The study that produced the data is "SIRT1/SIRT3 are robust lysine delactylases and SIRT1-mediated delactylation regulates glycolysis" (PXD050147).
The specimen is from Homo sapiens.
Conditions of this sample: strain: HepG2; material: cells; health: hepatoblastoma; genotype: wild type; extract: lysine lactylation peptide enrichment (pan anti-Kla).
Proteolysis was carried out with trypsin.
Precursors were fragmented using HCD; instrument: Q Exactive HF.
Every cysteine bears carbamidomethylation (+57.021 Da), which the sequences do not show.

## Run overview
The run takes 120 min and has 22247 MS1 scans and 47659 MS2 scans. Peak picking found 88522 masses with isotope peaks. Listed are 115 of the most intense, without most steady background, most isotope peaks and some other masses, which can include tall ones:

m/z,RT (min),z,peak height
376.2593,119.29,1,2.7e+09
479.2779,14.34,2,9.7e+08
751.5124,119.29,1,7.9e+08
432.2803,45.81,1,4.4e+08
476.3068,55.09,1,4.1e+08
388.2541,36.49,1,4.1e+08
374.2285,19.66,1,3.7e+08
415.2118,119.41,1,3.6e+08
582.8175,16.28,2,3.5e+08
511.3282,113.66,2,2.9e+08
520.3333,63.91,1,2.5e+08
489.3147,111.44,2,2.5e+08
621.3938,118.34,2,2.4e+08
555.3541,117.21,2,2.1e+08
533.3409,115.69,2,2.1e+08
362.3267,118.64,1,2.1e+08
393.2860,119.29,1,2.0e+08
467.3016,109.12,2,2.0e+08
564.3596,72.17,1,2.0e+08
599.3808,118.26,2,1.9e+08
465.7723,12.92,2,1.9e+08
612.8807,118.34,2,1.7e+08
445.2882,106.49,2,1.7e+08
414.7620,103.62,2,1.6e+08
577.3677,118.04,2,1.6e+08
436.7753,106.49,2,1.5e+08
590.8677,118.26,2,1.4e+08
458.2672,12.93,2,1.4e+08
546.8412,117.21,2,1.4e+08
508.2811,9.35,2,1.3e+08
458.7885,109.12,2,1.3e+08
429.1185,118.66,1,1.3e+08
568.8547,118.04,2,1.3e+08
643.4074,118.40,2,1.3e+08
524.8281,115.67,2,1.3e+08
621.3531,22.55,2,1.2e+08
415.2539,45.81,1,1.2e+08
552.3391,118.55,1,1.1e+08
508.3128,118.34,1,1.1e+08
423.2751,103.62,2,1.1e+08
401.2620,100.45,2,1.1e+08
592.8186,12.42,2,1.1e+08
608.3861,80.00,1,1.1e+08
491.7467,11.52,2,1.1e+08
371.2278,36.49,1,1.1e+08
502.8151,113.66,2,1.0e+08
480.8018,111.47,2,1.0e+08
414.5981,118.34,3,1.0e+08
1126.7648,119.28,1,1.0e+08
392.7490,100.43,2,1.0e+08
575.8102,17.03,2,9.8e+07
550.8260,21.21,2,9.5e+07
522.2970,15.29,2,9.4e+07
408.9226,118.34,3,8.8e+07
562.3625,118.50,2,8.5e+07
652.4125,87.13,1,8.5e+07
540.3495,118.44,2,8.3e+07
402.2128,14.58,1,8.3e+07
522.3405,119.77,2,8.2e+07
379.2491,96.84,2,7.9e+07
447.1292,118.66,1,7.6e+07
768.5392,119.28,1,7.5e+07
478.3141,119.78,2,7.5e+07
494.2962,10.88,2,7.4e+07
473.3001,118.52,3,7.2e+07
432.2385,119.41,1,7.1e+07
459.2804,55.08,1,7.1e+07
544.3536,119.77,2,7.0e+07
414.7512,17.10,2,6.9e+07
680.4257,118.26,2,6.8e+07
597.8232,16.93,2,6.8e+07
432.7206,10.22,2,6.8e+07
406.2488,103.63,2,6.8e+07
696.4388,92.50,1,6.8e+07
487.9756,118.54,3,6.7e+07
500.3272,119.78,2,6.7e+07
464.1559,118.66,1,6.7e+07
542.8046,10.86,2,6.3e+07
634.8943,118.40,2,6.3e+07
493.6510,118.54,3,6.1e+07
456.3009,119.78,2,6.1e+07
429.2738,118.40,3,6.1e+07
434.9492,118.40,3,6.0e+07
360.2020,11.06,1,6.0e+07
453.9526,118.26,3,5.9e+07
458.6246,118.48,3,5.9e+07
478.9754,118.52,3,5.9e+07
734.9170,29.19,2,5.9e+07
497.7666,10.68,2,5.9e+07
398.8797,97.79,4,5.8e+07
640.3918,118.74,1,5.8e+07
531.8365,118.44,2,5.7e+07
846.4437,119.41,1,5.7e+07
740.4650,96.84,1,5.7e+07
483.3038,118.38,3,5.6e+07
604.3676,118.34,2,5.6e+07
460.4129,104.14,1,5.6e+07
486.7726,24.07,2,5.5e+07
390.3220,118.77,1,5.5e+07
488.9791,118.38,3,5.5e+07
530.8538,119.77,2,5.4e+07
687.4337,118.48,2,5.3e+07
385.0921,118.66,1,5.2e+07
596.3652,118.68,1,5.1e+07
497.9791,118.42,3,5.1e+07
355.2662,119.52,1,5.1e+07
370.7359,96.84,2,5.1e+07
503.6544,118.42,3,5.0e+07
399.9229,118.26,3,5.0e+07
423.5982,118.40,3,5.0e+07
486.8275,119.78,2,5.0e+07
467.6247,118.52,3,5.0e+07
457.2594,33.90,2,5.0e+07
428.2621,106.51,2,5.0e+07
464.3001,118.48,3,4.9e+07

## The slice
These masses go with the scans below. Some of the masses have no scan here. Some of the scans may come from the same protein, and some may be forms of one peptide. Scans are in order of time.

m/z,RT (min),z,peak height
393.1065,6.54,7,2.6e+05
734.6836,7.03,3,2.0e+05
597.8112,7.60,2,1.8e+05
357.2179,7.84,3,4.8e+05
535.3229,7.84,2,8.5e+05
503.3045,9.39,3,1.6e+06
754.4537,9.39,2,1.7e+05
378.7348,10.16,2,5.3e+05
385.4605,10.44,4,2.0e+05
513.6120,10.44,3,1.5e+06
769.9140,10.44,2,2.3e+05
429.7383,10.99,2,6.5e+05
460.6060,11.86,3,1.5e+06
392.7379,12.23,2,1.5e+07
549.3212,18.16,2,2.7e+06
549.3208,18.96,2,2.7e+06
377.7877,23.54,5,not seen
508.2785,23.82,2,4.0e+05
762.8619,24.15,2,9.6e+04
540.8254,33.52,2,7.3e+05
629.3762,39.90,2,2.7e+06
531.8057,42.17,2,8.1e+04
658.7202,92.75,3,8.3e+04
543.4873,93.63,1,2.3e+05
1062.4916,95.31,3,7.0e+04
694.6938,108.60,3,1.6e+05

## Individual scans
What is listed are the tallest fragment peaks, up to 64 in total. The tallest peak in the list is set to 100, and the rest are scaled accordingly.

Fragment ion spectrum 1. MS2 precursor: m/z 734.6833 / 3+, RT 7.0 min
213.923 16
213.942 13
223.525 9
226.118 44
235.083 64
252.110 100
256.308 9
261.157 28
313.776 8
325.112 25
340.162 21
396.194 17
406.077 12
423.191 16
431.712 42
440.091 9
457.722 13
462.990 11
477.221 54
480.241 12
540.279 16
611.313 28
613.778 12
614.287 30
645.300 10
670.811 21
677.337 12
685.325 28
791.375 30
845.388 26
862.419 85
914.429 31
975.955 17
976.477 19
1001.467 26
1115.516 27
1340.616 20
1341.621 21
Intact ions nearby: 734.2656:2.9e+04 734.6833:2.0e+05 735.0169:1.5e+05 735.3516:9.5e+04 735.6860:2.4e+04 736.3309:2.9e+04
Ranked matches:
- NHPQK(lac)NAPQNSTQAHSENK	85%
- another sequence or form	15%
From: Interferon-stimulated 20 kDa exonuclease-like 2 (ISG20L2, Q9H9L3)
Ion assignments: 226.118 = int(PQ), 235.083 = b2-17, 252.110 = b2, 261.157 = y2, 340.162 = int(PQN), 396.194 = b6^2, 423.191 = b7-17^2, 431.712 = b7^2, 457.722 = y8^2, 477.221 = b4, 480.241 = b8^2, 540.279 = int(PQK(lac)N), 611.313 = int(PQK(lac)NA), 613.778 = y11-17^2, 614.287 = y5, 670.811 = y12^2, 677.337 = b5, 685.325 = y6, 791.375 = b6, 845.388 = b7-17, 862.419 = b7, 914.429 = y8, 975.955 = y17^2, 1001.467 = y9, 1115.516 = y10, 1340.616 = y12, 1341.621 = y12+i

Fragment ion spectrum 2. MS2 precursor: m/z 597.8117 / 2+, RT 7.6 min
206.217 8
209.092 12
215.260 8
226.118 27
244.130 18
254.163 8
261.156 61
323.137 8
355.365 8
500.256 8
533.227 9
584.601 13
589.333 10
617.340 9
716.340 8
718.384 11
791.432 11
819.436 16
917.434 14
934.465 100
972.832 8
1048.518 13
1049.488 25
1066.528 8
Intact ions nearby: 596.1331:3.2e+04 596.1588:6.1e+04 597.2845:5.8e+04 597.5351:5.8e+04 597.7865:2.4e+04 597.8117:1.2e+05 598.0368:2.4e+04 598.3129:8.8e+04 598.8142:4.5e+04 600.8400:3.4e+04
Ranked matches:
- RPK(lac)YTTDNK	90%
From: DNA-directed RNA polymerase III subunit RPC3 (POLR3C, Q9BUI4)
Ion assignments: 244.130 = y2-17, 254.163 = b2, 261.156 = y2, 617.340 = b4, 718.384 = b5, 819.436 = b6, 917.434 = b7-17, 934.465 = b7, 1048.518 = b8

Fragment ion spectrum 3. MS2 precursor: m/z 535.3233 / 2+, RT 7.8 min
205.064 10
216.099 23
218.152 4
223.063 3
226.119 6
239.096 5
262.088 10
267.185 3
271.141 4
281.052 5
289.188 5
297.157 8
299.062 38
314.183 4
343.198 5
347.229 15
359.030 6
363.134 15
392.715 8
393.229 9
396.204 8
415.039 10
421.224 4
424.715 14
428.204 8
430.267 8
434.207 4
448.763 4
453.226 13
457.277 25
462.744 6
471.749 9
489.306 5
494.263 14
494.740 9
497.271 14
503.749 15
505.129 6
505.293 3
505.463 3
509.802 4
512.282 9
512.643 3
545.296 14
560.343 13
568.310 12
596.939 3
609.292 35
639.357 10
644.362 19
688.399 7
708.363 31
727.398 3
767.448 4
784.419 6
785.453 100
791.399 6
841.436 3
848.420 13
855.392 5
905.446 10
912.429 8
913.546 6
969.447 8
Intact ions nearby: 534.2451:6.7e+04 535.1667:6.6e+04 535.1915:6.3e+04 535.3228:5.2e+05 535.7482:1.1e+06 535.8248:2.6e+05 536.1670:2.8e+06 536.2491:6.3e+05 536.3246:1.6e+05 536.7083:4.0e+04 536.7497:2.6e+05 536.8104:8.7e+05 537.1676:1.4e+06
Ranked matches:
- GVKPQAK(lac)AAK	75%
- another sequence or form	25%
From: Nucleolar and coiled-body phosphoprotein 1 (NOLC1, Q14978), if the peptide is right
Ion assignments: 218.152 = y2, 267.185 = b3-18, 289.188 = y3, 297.157 = int(PQA), 343.198 = int(AK(lac)A), 393.229 = y7^2, 448.763 = y8-17^2, 457.277 = y8^2, 489.306 = y4, 497.271 = int(PQAK(lac)), 560.343 = y5, 568.310 = int(PQAK(lac)A), 688.399 = y6, 785.453 = y7, 913.546 = y8

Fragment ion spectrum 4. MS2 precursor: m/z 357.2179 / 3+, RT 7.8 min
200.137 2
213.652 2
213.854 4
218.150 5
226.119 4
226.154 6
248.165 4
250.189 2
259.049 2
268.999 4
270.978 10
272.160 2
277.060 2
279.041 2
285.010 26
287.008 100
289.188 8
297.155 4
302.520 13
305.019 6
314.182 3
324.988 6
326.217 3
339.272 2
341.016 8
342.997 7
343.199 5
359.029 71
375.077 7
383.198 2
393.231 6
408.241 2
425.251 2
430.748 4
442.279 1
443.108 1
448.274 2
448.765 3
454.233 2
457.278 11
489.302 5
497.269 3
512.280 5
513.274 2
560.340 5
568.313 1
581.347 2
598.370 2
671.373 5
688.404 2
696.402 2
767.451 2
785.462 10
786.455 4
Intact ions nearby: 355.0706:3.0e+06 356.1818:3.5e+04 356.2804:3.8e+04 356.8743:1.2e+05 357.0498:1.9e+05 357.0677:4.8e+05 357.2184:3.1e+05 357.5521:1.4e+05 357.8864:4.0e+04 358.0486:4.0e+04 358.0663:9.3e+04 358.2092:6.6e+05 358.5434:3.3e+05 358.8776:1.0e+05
Ranked matches:
- GVKPQAK(lac)AAK	75%
- another sequence or form	25%
From: Nucleolar and coiled-body phosphoprotein 1 (NOLC1, Q14978), if the peptide is right
Ion assignments: 218.150 = y2, 272.160 = y3-17, 289.188 = y3, 393.231 = y7^2, 448.765 = y8-17^2, 457.278 = y8^2, 489.302 = y4, 560.340 = y5, 581.347 = b6, 671.373 = y6-17, 688.404 = y6, 785.462 = y7

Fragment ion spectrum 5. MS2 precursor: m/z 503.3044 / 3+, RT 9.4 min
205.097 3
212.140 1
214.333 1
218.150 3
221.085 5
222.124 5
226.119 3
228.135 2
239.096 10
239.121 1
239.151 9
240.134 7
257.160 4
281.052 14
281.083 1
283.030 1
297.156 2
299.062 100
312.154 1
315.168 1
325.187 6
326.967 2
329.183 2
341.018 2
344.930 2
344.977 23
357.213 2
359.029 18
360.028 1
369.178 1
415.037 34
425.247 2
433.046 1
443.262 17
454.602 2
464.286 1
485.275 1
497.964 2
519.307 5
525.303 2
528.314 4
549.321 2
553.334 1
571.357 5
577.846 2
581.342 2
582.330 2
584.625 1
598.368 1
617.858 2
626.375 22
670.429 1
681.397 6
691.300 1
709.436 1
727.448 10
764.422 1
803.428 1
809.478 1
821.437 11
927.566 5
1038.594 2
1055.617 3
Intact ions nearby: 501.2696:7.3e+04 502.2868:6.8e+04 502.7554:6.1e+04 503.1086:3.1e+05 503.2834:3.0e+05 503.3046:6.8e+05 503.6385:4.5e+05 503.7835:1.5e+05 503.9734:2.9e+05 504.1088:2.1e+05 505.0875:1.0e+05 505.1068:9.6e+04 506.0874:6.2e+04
Ranked matches:
- KQPVQK(lac)GVKPQAK	75%
- another sequence or form	25%
From: Nucleolar and coiled-body phosphoprotein 1 (NOLC1, Q14978), if the peptide is right
Ion assignments: 218.150 = y2, 239.151 = b2-18, 240.134 = b2-17, 257.160 = b2, 297.156 = int(PQA), 325.187 = int(QPV), 329.183 = y3-17, 357.213 = int(K(lac)GV), 425.247 = y4-18, 443.262 = y4, 464.286 = y8^2, 485.275 = int(VQK(lac)G), 525.303 = int(PVQK(lac)), 528.314 = y9^2, 571.357 = y5, 577.846 = y10^2, 581.342 = b5, 617.858 = y11-17^2, 626.375 = y11^2, 670.429 = y6, 681.397 = b12^2, 727.448 = y7, 764.422 = b6-17, 927.566 = y8, 1038.594 = y9-17, 1055.617 = y9

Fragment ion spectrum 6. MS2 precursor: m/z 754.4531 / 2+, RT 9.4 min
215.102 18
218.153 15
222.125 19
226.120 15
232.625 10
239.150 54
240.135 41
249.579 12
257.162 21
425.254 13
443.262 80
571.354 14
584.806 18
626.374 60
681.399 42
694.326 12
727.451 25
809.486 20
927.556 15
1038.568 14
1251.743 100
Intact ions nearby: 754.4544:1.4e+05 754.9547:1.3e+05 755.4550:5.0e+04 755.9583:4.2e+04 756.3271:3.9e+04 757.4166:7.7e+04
Ranked matches:
- KQPVQK(lac)GVKPQAK	75%
- another sequence or form	25%
From: Nucleolar and coiled-body phosphoprotein 1 (NOLC1, Q14978), if the peptide is right
Ion assignments: 218.153 = y2, 226.120 = int(QP), 239.150 = b2-18, 240.135 = b2-17, 257.162 = b2, 425.254 = y4-18, 443.262 = y4, 571.354 = y5, 626.374 = y11^2, 681.399 = b12^2, 727.451 = y7, 927.556 = y8, 1251.743 = y11

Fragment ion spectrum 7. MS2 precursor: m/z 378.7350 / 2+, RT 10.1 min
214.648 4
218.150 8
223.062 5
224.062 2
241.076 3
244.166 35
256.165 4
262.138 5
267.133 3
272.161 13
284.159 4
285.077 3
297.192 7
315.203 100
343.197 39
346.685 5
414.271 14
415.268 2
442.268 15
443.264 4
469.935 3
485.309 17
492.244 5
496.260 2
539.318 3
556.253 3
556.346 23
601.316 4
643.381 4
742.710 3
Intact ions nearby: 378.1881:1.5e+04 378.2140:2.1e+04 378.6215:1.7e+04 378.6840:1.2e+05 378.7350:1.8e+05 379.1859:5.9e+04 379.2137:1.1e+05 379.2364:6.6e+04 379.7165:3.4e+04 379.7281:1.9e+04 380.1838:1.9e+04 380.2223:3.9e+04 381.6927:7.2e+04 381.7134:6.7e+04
Ranked matches:
- K(lac)AAVPAK	75%
- another sequence or form	25%
From: Nucleolar and coiled-body phosphoprotein 1 (NOLC1, Q14978), if the peptide is right
Ion assignments: 218.150 = y2, 244.166 = a2, 272.161 = b2, 297.192 = y3-18, 315.203 = y3, 343.197 = b3, 414.271 = y4, 442.268 = b4, 485.309 = y5, 539.318 = b5, 556.346 = y6

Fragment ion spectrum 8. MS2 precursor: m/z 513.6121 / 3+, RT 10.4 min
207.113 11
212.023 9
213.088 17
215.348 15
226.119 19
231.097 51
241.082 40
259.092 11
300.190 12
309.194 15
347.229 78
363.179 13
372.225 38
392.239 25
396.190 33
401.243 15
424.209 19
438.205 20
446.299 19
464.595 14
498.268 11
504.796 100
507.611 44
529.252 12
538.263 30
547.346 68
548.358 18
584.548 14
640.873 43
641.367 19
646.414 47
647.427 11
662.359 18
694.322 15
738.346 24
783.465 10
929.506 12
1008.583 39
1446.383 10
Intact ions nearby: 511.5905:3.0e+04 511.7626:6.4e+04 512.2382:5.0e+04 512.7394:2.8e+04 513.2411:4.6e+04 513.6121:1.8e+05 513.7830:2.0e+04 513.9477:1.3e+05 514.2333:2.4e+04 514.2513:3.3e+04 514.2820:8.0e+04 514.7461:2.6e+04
Ranked matches:
- EESGKPGAHVTVK(lac)K	85%
- another sequence or form	15%
From: Heterogeneous nuclear ribonucleoproteins A2/B1 (HNRNPA2B1, P22626)
Ion assignments: 226.119 = int(PGA), 231.097 = a2, 241.082 = b2-18, 259.092 = b2, 300.190 = int(VK(lac)), 347.229 = y2, 363.179 = int(PGAH), 392.239 = y6^2, 438.205 = b9-18^2, 446.299 = y3, 504.796 = y9^2, 507.611 = parent-18^3, 538.263 = b11-18^2, 547.346 = y4, 640.873 = y12^2, 646.414 = y5, 738.346 = b8-18, 783.465 = y6, 1008.583 = y9

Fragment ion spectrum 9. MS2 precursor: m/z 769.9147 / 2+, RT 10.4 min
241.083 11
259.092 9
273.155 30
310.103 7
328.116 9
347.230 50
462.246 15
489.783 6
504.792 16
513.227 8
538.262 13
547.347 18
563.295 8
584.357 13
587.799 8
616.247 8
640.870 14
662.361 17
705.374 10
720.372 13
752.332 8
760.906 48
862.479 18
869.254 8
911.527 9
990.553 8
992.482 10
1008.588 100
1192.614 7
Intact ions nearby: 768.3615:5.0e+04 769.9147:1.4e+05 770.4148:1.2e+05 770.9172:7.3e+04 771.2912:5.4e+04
Ranked matches:
- EESGKPGAHVTVK(lac)K	40%
- another sequence or form	60%
From: Heterogeneous nuclear ribonucleoproteins A2/B1 (HNRNPA2B1, P22626), if the peptide is right
Ion assignments: 241.083 = b2-18, 259.092 = b2, 273.155 = int(SGK), 328.116 = b3-18, 347.230 = y2, 462.246 = int(PGAHV), 504.792 = y9^2, 513.227 = b5-18, 538.262 = b11-18^2, 547.347 = y4, 563.295 = int(PGAHVT), 587.799 = b12-18^2, 640.870 = y12^2, 760.906 = parent-18^2, 911.527 = y8, 992.482 = b10, 1008.588 = y9, 1192.614 = b12

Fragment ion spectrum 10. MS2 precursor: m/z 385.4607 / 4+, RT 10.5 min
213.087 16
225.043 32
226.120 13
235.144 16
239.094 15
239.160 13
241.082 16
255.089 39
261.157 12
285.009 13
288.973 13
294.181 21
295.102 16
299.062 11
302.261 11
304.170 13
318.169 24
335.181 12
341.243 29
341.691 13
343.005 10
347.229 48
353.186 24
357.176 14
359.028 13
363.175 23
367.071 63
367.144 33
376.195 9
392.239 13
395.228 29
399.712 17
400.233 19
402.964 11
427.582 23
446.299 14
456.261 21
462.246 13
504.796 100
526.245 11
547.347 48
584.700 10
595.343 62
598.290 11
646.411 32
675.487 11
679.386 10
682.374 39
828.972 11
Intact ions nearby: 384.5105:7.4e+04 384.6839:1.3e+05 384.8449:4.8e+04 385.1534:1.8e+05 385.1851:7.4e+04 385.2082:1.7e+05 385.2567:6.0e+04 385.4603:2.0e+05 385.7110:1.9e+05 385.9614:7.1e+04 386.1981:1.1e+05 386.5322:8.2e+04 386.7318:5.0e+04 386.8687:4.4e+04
The same neutral mass as scan 8, in a different charge state and at about the same time. The peaks in common include that scan's y2, y3, y4, y5, y6^2 and y9^2.
Ranked matches:
- EESGKPGAHVTVK(lac)K	60%
- EESGKPGAHVTVKK(lac)	15%
- another sequence or form	25%
From: Heterogeneous nuclear ribonucleoproteins A2/B1 (HNRNPA2B1, P22626), if the peptide is right
Ion assignments for the leading candidate: 226.120 = int(PGA), 241.082 = b2-18, 347.229 = y2, 363.175 = int(PGAH), 392.239 = y6^2, 427.582 = y12^3, 446.299 = y3, 462.246 = int(PGAHV), 504.796 = y9^2, 547.347 = y4, 646.411 = y5

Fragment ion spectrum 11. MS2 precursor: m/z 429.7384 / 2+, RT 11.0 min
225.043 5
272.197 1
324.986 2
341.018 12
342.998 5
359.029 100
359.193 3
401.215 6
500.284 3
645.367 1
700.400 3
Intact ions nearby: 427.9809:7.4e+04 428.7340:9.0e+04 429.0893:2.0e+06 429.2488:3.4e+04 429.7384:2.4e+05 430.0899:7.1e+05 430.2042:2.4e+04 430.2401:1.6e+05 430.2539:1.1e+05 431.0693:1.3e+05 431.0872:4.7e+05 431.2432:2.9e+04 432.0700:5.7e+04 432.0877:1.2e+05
Ranked matches:
- SAK(lac)VPER	40%
- another sequence or form	60%
From: Nucleolar and coiled-body phosphoprotein 1 (NOLC1, Q14978), if the peptide is right
Ion assignments: 359.193 = b3, 401.215 = y3, 500.284 = y4, 700.400 = y5

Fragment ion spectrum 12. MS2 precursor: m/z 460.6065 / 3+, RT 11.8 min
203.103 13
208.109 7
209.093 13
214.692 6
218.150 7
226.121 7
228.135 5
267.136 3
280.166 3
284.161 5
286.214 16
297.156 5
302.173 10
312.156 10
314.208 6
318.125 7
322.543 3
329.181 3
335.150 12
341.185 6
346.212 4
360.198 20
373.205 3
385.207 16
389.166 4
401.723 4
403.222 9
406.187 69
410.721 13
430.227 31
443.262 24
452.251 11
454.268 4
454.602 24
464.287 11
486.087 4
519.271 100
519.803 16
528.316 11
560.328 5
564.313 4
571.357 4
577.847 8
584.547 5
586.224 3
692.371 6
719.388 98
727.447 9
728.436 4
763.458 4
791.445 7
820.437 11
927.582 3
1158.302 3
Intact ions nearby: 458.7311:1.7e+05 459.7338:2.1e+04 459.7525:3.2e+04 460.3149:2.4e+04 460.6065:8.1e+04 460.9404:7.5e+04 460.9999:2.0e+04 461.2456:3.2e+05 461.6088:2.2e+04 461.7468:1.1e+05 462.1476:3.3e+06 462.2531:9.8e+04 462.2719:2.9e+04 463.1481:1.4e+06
Ranked matches:
- QPVQK(lac)GVKPQAK	75%
- another sequence or form	25%
From: Nucleolar and coiled-body phosphoprotein 1 (NOLC1, Q14978), if the peptide is right
Ion assignments: 208.109 = b2-18, 209.093 = b2-17, 218.150 = y2, 226.121 = b2, 297.156 = int(PQA), 329.181 = y3-17, 346.212 = y3, 443.262 = y4, 454.602 = parent-18^3, 464.287 = y8^2, 519.803 = y9-17^2, 528.316 = y9^2, 571.357 = y5, 577.847 = y10^2, 692.371 = b6-18, 727.447 = y7, 791.445 = b7-18

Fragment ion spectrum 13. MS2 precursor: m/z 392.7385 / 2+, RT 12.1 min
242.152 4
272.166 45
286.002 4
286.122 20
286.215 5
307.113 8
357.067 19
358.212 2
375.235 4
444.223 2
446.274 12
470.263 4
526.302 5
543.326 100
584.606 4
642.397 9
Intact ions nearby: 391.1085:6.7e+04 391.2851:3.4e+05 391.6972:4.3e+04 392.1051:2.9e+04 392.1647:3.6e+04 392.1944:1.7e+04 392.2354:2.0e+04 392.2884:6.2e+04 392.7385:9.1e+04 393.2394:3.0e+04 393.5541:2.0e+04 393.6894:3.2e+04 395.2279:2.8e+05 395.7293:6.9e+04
Ranked matches:
- AAVPAK(lac)R	75%
- another sequence or form	25%
From: Nucleolar and coiled-body phosphoprotein 1 (NOLC1, Q14978), if the peptide is right
Ion assignments: 242.152 = b3, 272.166 = y4^2, 358.212 = y2-17, 375.235 = y2, 446.274 = y3, 526.302 = y4-17, 543.326 = y4, 642.397 = y5

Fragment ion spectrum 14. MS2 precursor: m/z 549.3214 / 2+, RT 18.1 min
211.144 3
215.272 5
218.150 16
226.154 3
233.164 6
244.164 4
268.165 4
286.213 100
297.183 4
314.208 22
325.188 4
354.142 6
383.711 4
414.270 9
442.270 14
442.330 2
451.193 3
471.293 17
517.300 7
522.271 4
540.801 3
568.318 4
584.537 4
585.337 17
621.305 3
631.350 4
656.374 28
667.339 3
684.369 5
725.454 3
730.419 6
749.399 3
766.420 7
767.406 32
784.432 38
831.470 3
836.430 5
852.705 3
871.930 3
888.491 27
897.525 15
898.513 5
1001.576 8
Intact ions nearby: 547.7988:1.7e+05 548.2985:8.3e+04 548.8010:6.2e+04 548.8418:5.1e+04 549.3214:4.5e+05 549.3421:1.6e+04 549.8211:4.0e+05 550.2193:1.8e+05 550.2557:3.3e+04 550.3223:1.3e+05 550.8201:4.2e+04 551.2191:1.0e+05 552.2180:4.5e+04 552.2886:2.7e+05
Ranked matches:
- K(lac)LQANGPVAK	90%
From: Nucleolar and coiled-body phosphoprotein 1 (NOLC1, Q14978)
Ion assignments: 218.150 = y2, 268.165 = int(PVA), 286.213 = a2, 297.183 = b2-17, 314.208 = b2, 325.188 = int(GPVA), 414.270 = y4, 442.270 = b3, 471.293 = y5, 540.801 = parent-17^2, 585.337 = y6, 656.374 = y7, 667.339 = b6-17, 684.369 = b6, 767.406 = y8-17, 784.432 = y8, 897.525 = y9

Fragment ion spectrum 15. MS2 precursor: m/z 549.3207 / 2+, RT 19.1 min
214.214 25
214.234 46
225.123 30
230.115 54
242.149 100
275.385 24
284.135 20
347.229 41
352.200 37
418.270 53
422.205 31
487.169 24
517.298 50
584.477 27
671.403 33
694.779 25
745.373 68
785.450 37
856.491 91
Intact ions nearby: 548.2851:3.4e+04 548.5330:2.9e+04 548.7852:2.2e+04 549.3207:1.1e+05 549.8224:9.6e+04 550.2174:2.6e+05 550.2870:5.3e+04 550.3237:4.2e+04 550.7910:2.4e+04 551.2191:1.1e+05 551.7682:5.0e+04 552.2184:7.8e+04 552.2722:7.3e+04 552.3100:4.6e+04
Ranked matches:
- LQANGPVAK(lac)K	75%
- LQANGPVAKK(lac)	15%
From: Nucleolar and coiled-body phosphoprotein 1 (NOLC1, Q14978)
Ion assignments for the leading candidate: 225.123 = b2-17, 242.149 = b2, 347.229 = y2, 418.270 = y3, 671.403 = y6, 785.450 = y7, 856.491 = y8

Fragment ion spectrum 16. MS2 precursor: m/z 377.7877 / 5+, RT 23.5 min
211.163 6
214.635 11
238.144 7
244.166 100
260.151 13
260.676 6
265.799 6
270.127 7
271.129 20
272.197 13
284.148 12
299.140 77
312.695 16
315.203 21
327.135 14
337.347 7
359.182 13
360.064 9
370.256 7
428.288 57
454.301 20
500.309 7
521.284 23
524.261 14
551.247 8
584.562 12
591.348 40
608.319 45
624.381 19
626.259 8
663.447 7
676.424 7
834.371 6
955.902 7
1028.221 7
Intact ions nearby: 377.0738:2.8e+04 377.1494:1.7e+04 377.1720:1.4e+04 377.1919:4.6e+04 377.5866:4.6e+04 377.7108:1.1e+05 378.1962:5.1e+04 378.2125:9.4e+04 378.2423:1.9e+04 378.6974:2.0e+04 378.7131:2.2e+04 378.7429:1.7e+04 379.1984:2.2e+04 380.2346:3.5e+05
Ranked matches: unknown

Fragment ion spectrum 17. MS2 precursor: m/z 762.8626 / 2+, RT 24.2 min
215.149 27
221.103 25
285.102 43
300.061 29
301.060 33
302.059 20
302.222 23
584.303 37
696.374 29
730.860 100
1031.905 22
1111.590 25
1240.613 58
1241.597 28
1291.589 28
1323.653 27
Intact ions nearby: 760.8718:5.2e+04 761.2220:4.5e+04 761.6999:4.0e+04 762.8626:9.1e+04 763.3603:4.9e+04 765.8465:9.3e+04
Ranked matches:
- HM(ox)ESLSQSK(lac)SFR	35%
- another sequence or form	65%
From: Enhancer of mRNA-decapping protein 3 (EDC3, Q96F86), if the peptide is right
Ion assignments: 221.103 = b2-64, 285.102 = b2, 696.374 = y5, 730.860 = parent-64^2, 1111.590 = y9, 1240.613 = y10, 1323.653 = y11-64

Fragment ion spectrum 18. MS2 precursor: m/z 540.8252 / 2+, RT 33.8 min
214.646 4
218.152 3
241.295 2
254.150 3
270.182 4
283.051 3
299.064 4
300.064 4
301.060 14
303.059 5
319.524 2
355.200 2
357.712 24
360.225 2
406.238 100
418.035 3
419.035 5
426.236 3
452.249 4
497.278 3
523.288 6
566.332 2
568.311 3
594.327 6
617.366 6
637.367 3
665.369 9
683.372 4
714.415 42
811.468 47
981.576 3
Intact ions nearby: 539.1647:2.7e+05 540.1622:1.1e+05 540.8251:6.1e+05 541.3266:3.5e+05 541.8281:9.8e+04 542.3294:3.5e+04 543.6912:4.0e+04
Ranked matches:
- VGLPPGK(lac)AAAK	75%
- another sequence or form	25%
From: Nucleolar and coiled-body phosphoprotein 1 (NOLC1, Q14978), if the peptide is right
Ion assignments: 218.152 = y2, 270.182 = b3, 355.200 = int(PGK(lac)), 357.712 = y7^2, 360.225 = y4, 406.238 = y8^2, 426.236 = int(PGK(lac)A), 452.249 = int(PPGK(lac)), 523.288 = int(PPGK(lac)A), 568.311 = int(PGK(lac)AAA), 594.327 = int(PPGK(lac)AA), 617.366 = y6, 714.415 = y7, 811.468 = y8, 981.576 = y10

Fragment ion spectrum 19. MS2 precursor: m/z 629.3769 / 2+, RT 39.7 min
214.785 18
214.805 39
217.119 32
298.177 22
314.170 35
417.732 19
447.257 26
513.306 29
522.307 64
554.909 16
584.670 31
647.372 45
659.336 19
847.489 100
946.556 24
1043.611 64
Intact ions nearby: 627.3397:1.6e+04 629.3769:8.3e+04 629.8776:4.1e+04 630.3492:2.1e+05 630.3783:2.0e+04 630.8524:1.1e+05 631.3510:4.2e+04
Ranked matches:
- ITPVTVK(lac)AQTK	75%
- another sequence or form	25%
From: Nucleolar and coiled-body phosphoprotein 1 (NOLC1, Q14978), if the peptide is right
Ion assignments: 298.177 = int(TPV), 447.257 = y4, 513.306 = y9-18^2, 522.307 = y9^2, 647.372 = y5, 847.489 = y7, 946.556 = y8, 1043.611 = y9

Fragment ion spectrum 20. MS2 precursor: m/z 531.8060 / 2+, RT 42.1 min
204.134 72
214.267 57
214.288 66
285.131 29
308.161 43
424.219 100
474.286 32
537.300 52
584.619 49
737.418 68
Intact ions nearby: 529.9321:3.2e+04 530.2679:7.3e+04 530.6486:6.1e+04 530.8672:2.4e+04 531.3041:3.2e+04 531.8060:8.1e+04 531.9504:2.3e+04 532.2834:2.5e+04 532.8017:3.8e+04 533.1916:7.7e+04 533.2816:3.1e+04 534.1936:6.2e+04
Ranked matches:
- NPIK(lac)IGYGK with an M+1 precursor	90%
From: RNA-binding protein 15 (RBM15, Q96T37) (or a close relative)
Ion assignments: 204.134 = y2, 308.161 = b3-17, 424.219 = y4, 474.286 = y8^2, 537.300 = y5, 737.418 = y6

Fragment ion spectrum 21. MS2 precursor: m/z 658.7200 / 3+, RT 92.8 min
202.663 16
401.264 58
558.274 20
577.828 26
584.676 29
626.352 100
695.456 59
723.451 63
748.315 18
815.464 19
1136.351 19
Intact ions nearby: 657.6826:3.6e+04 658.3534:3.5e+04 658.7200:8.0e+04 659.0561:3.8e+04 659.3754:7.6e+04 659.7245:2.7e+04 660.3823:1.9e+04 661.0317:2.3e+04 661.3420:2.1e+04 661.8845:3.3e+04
Ranked matches:
- LRPGSLVPPLETEK(lac)LPR	30%
- another sequence or form	70%
From: Helicase SRCAP (SRCAP, Q6ZRS2), if the peptide is right
Ion assignments: 577.828 = y9^2, 626.352 = y10^2, 695.456 = a7, 723.451 = b7, 815.464 = y6

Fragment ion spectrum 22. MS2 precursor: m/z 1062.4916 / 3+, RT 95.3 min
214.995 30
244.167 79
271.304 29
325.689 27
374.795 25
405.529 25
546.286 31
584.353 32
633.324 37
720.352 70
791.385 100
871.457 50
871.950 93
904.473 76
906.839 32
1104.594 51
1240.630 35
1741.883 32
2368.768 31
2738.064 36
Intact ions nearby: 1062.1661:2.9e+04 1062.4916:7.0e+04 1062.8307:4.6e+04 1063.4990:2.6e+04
Ranked matches:
- GPGPEGGGGGSYFSGQ(deam)GSDTGASLK(lac)LASSELER	30%
- GPGPEGGGGGSYFSGQGSDTGASLK(lac)LASSELER with an M+1 precursor	10%
- another sequence or form	60%
From: Transcription factor JunB (JUNB, P17275), if the peptide is right
Ion assignments for the leading candidate: 546.286 = y4, 633.324 = y5, 720.352 = y6, 791.385 = y7, 904.473 = y8, 1104.594 = y9

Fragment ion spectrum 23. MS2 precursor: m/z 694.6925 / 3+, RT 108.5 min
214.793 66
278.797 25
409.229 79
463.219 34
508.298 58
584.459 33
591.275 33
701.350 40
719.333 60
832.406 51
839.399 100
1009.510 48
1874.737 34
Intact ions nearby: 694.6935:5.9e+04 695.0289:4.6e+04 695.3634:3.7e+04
Ranked matches:
- K(lac)DFQQLLQGISEDVPHR	85%
- another sequence or form	15%
From: Integrator complex subunit 6 (INTS6, Q9UL03)
Ion assignments: 409.229 = y3, 463.219 = b3, 508.298 = y4, 591.275 = b4, 719.333 = b5, 839.399 = y7, 1009.510 = y9

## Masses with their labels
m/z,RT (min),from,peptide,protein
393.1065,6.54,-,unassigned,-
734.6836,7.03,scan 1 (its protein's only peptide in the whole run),NHPQK(lac)NAPQNSTQAHSENK,ISG20L2 (rests on one peptide)
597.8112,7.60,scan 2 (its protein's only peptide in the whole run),RPK(lac)YTTDNK,POLR3C (rests on one peptide)
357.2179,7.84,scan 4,GVKPQAK(lac)AAK (uncertain),"NOLC1, if the peptide is right"
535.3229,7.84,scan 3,GVKPQAK(lac)AAK (uncertain),"NOLC1, if the peptide is right"
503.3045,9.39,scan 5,KQPVQK(lac)GVKPQAK (uncertain),"NOLC1, if the peptide is right"
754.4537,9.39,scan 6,KQPVQK(lac)GVKPQAK (uncertain),"NOLC1, if the peptide is right"
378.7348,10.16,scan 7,K(lac)AAVPAK (uncertain),"NOLC1, if the peptide is right"
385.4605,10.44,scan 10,EESGKPGAHVTVK(lac)K (uncertain),"HNRNPA2B1, if the peptide is right"
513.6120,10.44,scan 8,EESGKPGAHVTVK(lac)K,HNRNPA2B1
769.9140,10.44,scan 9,EESGKPGAHVTVK(lac)K (only a guess),"HNRNPA2B1, if the peptide is right"
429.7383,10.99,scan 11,SAK(lac)VPER (only a guess),"NOLC1, if the peptide is right"
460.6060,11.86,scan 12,QPVQK(lac)GVKPQAK (uncertain),"NOLC1, if the peptide is right"
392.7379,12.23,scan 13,AAVPAK(lac)R (uncertain),"NOLC1, if the peptide is right"
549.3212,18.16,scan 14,K(lac)LQANGPVAK,NOLC1
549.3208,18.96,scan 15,LQANGPVAK(lac)K (site uncertain),NOLC1
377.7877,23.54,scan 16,unassigned,-
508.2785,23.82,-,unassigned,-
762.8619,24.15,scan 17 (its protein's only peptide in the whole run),HM(ox)ESLSQSK(lac)SFR (only a guess),"EDC3, if the peptide is right (rests on one peptide)"
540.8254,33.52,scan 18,VGLPPGK(lac)AAAK (uncertain),"NOLC1, if the peptide is right"
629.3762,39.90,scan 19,ITPVTVK(lac)AQTK (uncertain),"NOLC1, if the peptide is right"
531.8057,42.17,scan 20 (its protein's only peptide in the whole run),NPIK(lac)IGYGK with an M+1 precursor,RBM15 (or a close relative) (rests on one peptide)
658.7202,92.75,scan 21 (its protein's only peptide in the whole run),LRPGSLVPPLETEK(lac)LPR (only a guess),"SRCAP, if the peptide is right (rests on one peptide)"
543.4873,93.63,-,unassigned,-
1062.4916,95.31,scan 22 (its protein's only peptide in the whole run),GPGPEGGGGGSYFSGQ(deam)GSDTGASLK(lac)LASSELER (only a guess),"JUNB, if the peptide is right (rests on one peptide)"
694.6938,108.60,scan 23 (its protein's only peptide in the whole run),K(lac)DFQQLLQGISEDVPHR,INTS6 (rests on one peptide)

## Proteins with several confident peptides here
- Scans 14 and 15: 2 peptides of Nucleolar and coiled-body phosphoprotein 1 (NOLC1, Q14978). These scans cover residues 67-77 of its 699 residues. Scans 3, 4, 5, 6, 7, 11, 12, 13, 18 and 19 may belong here too.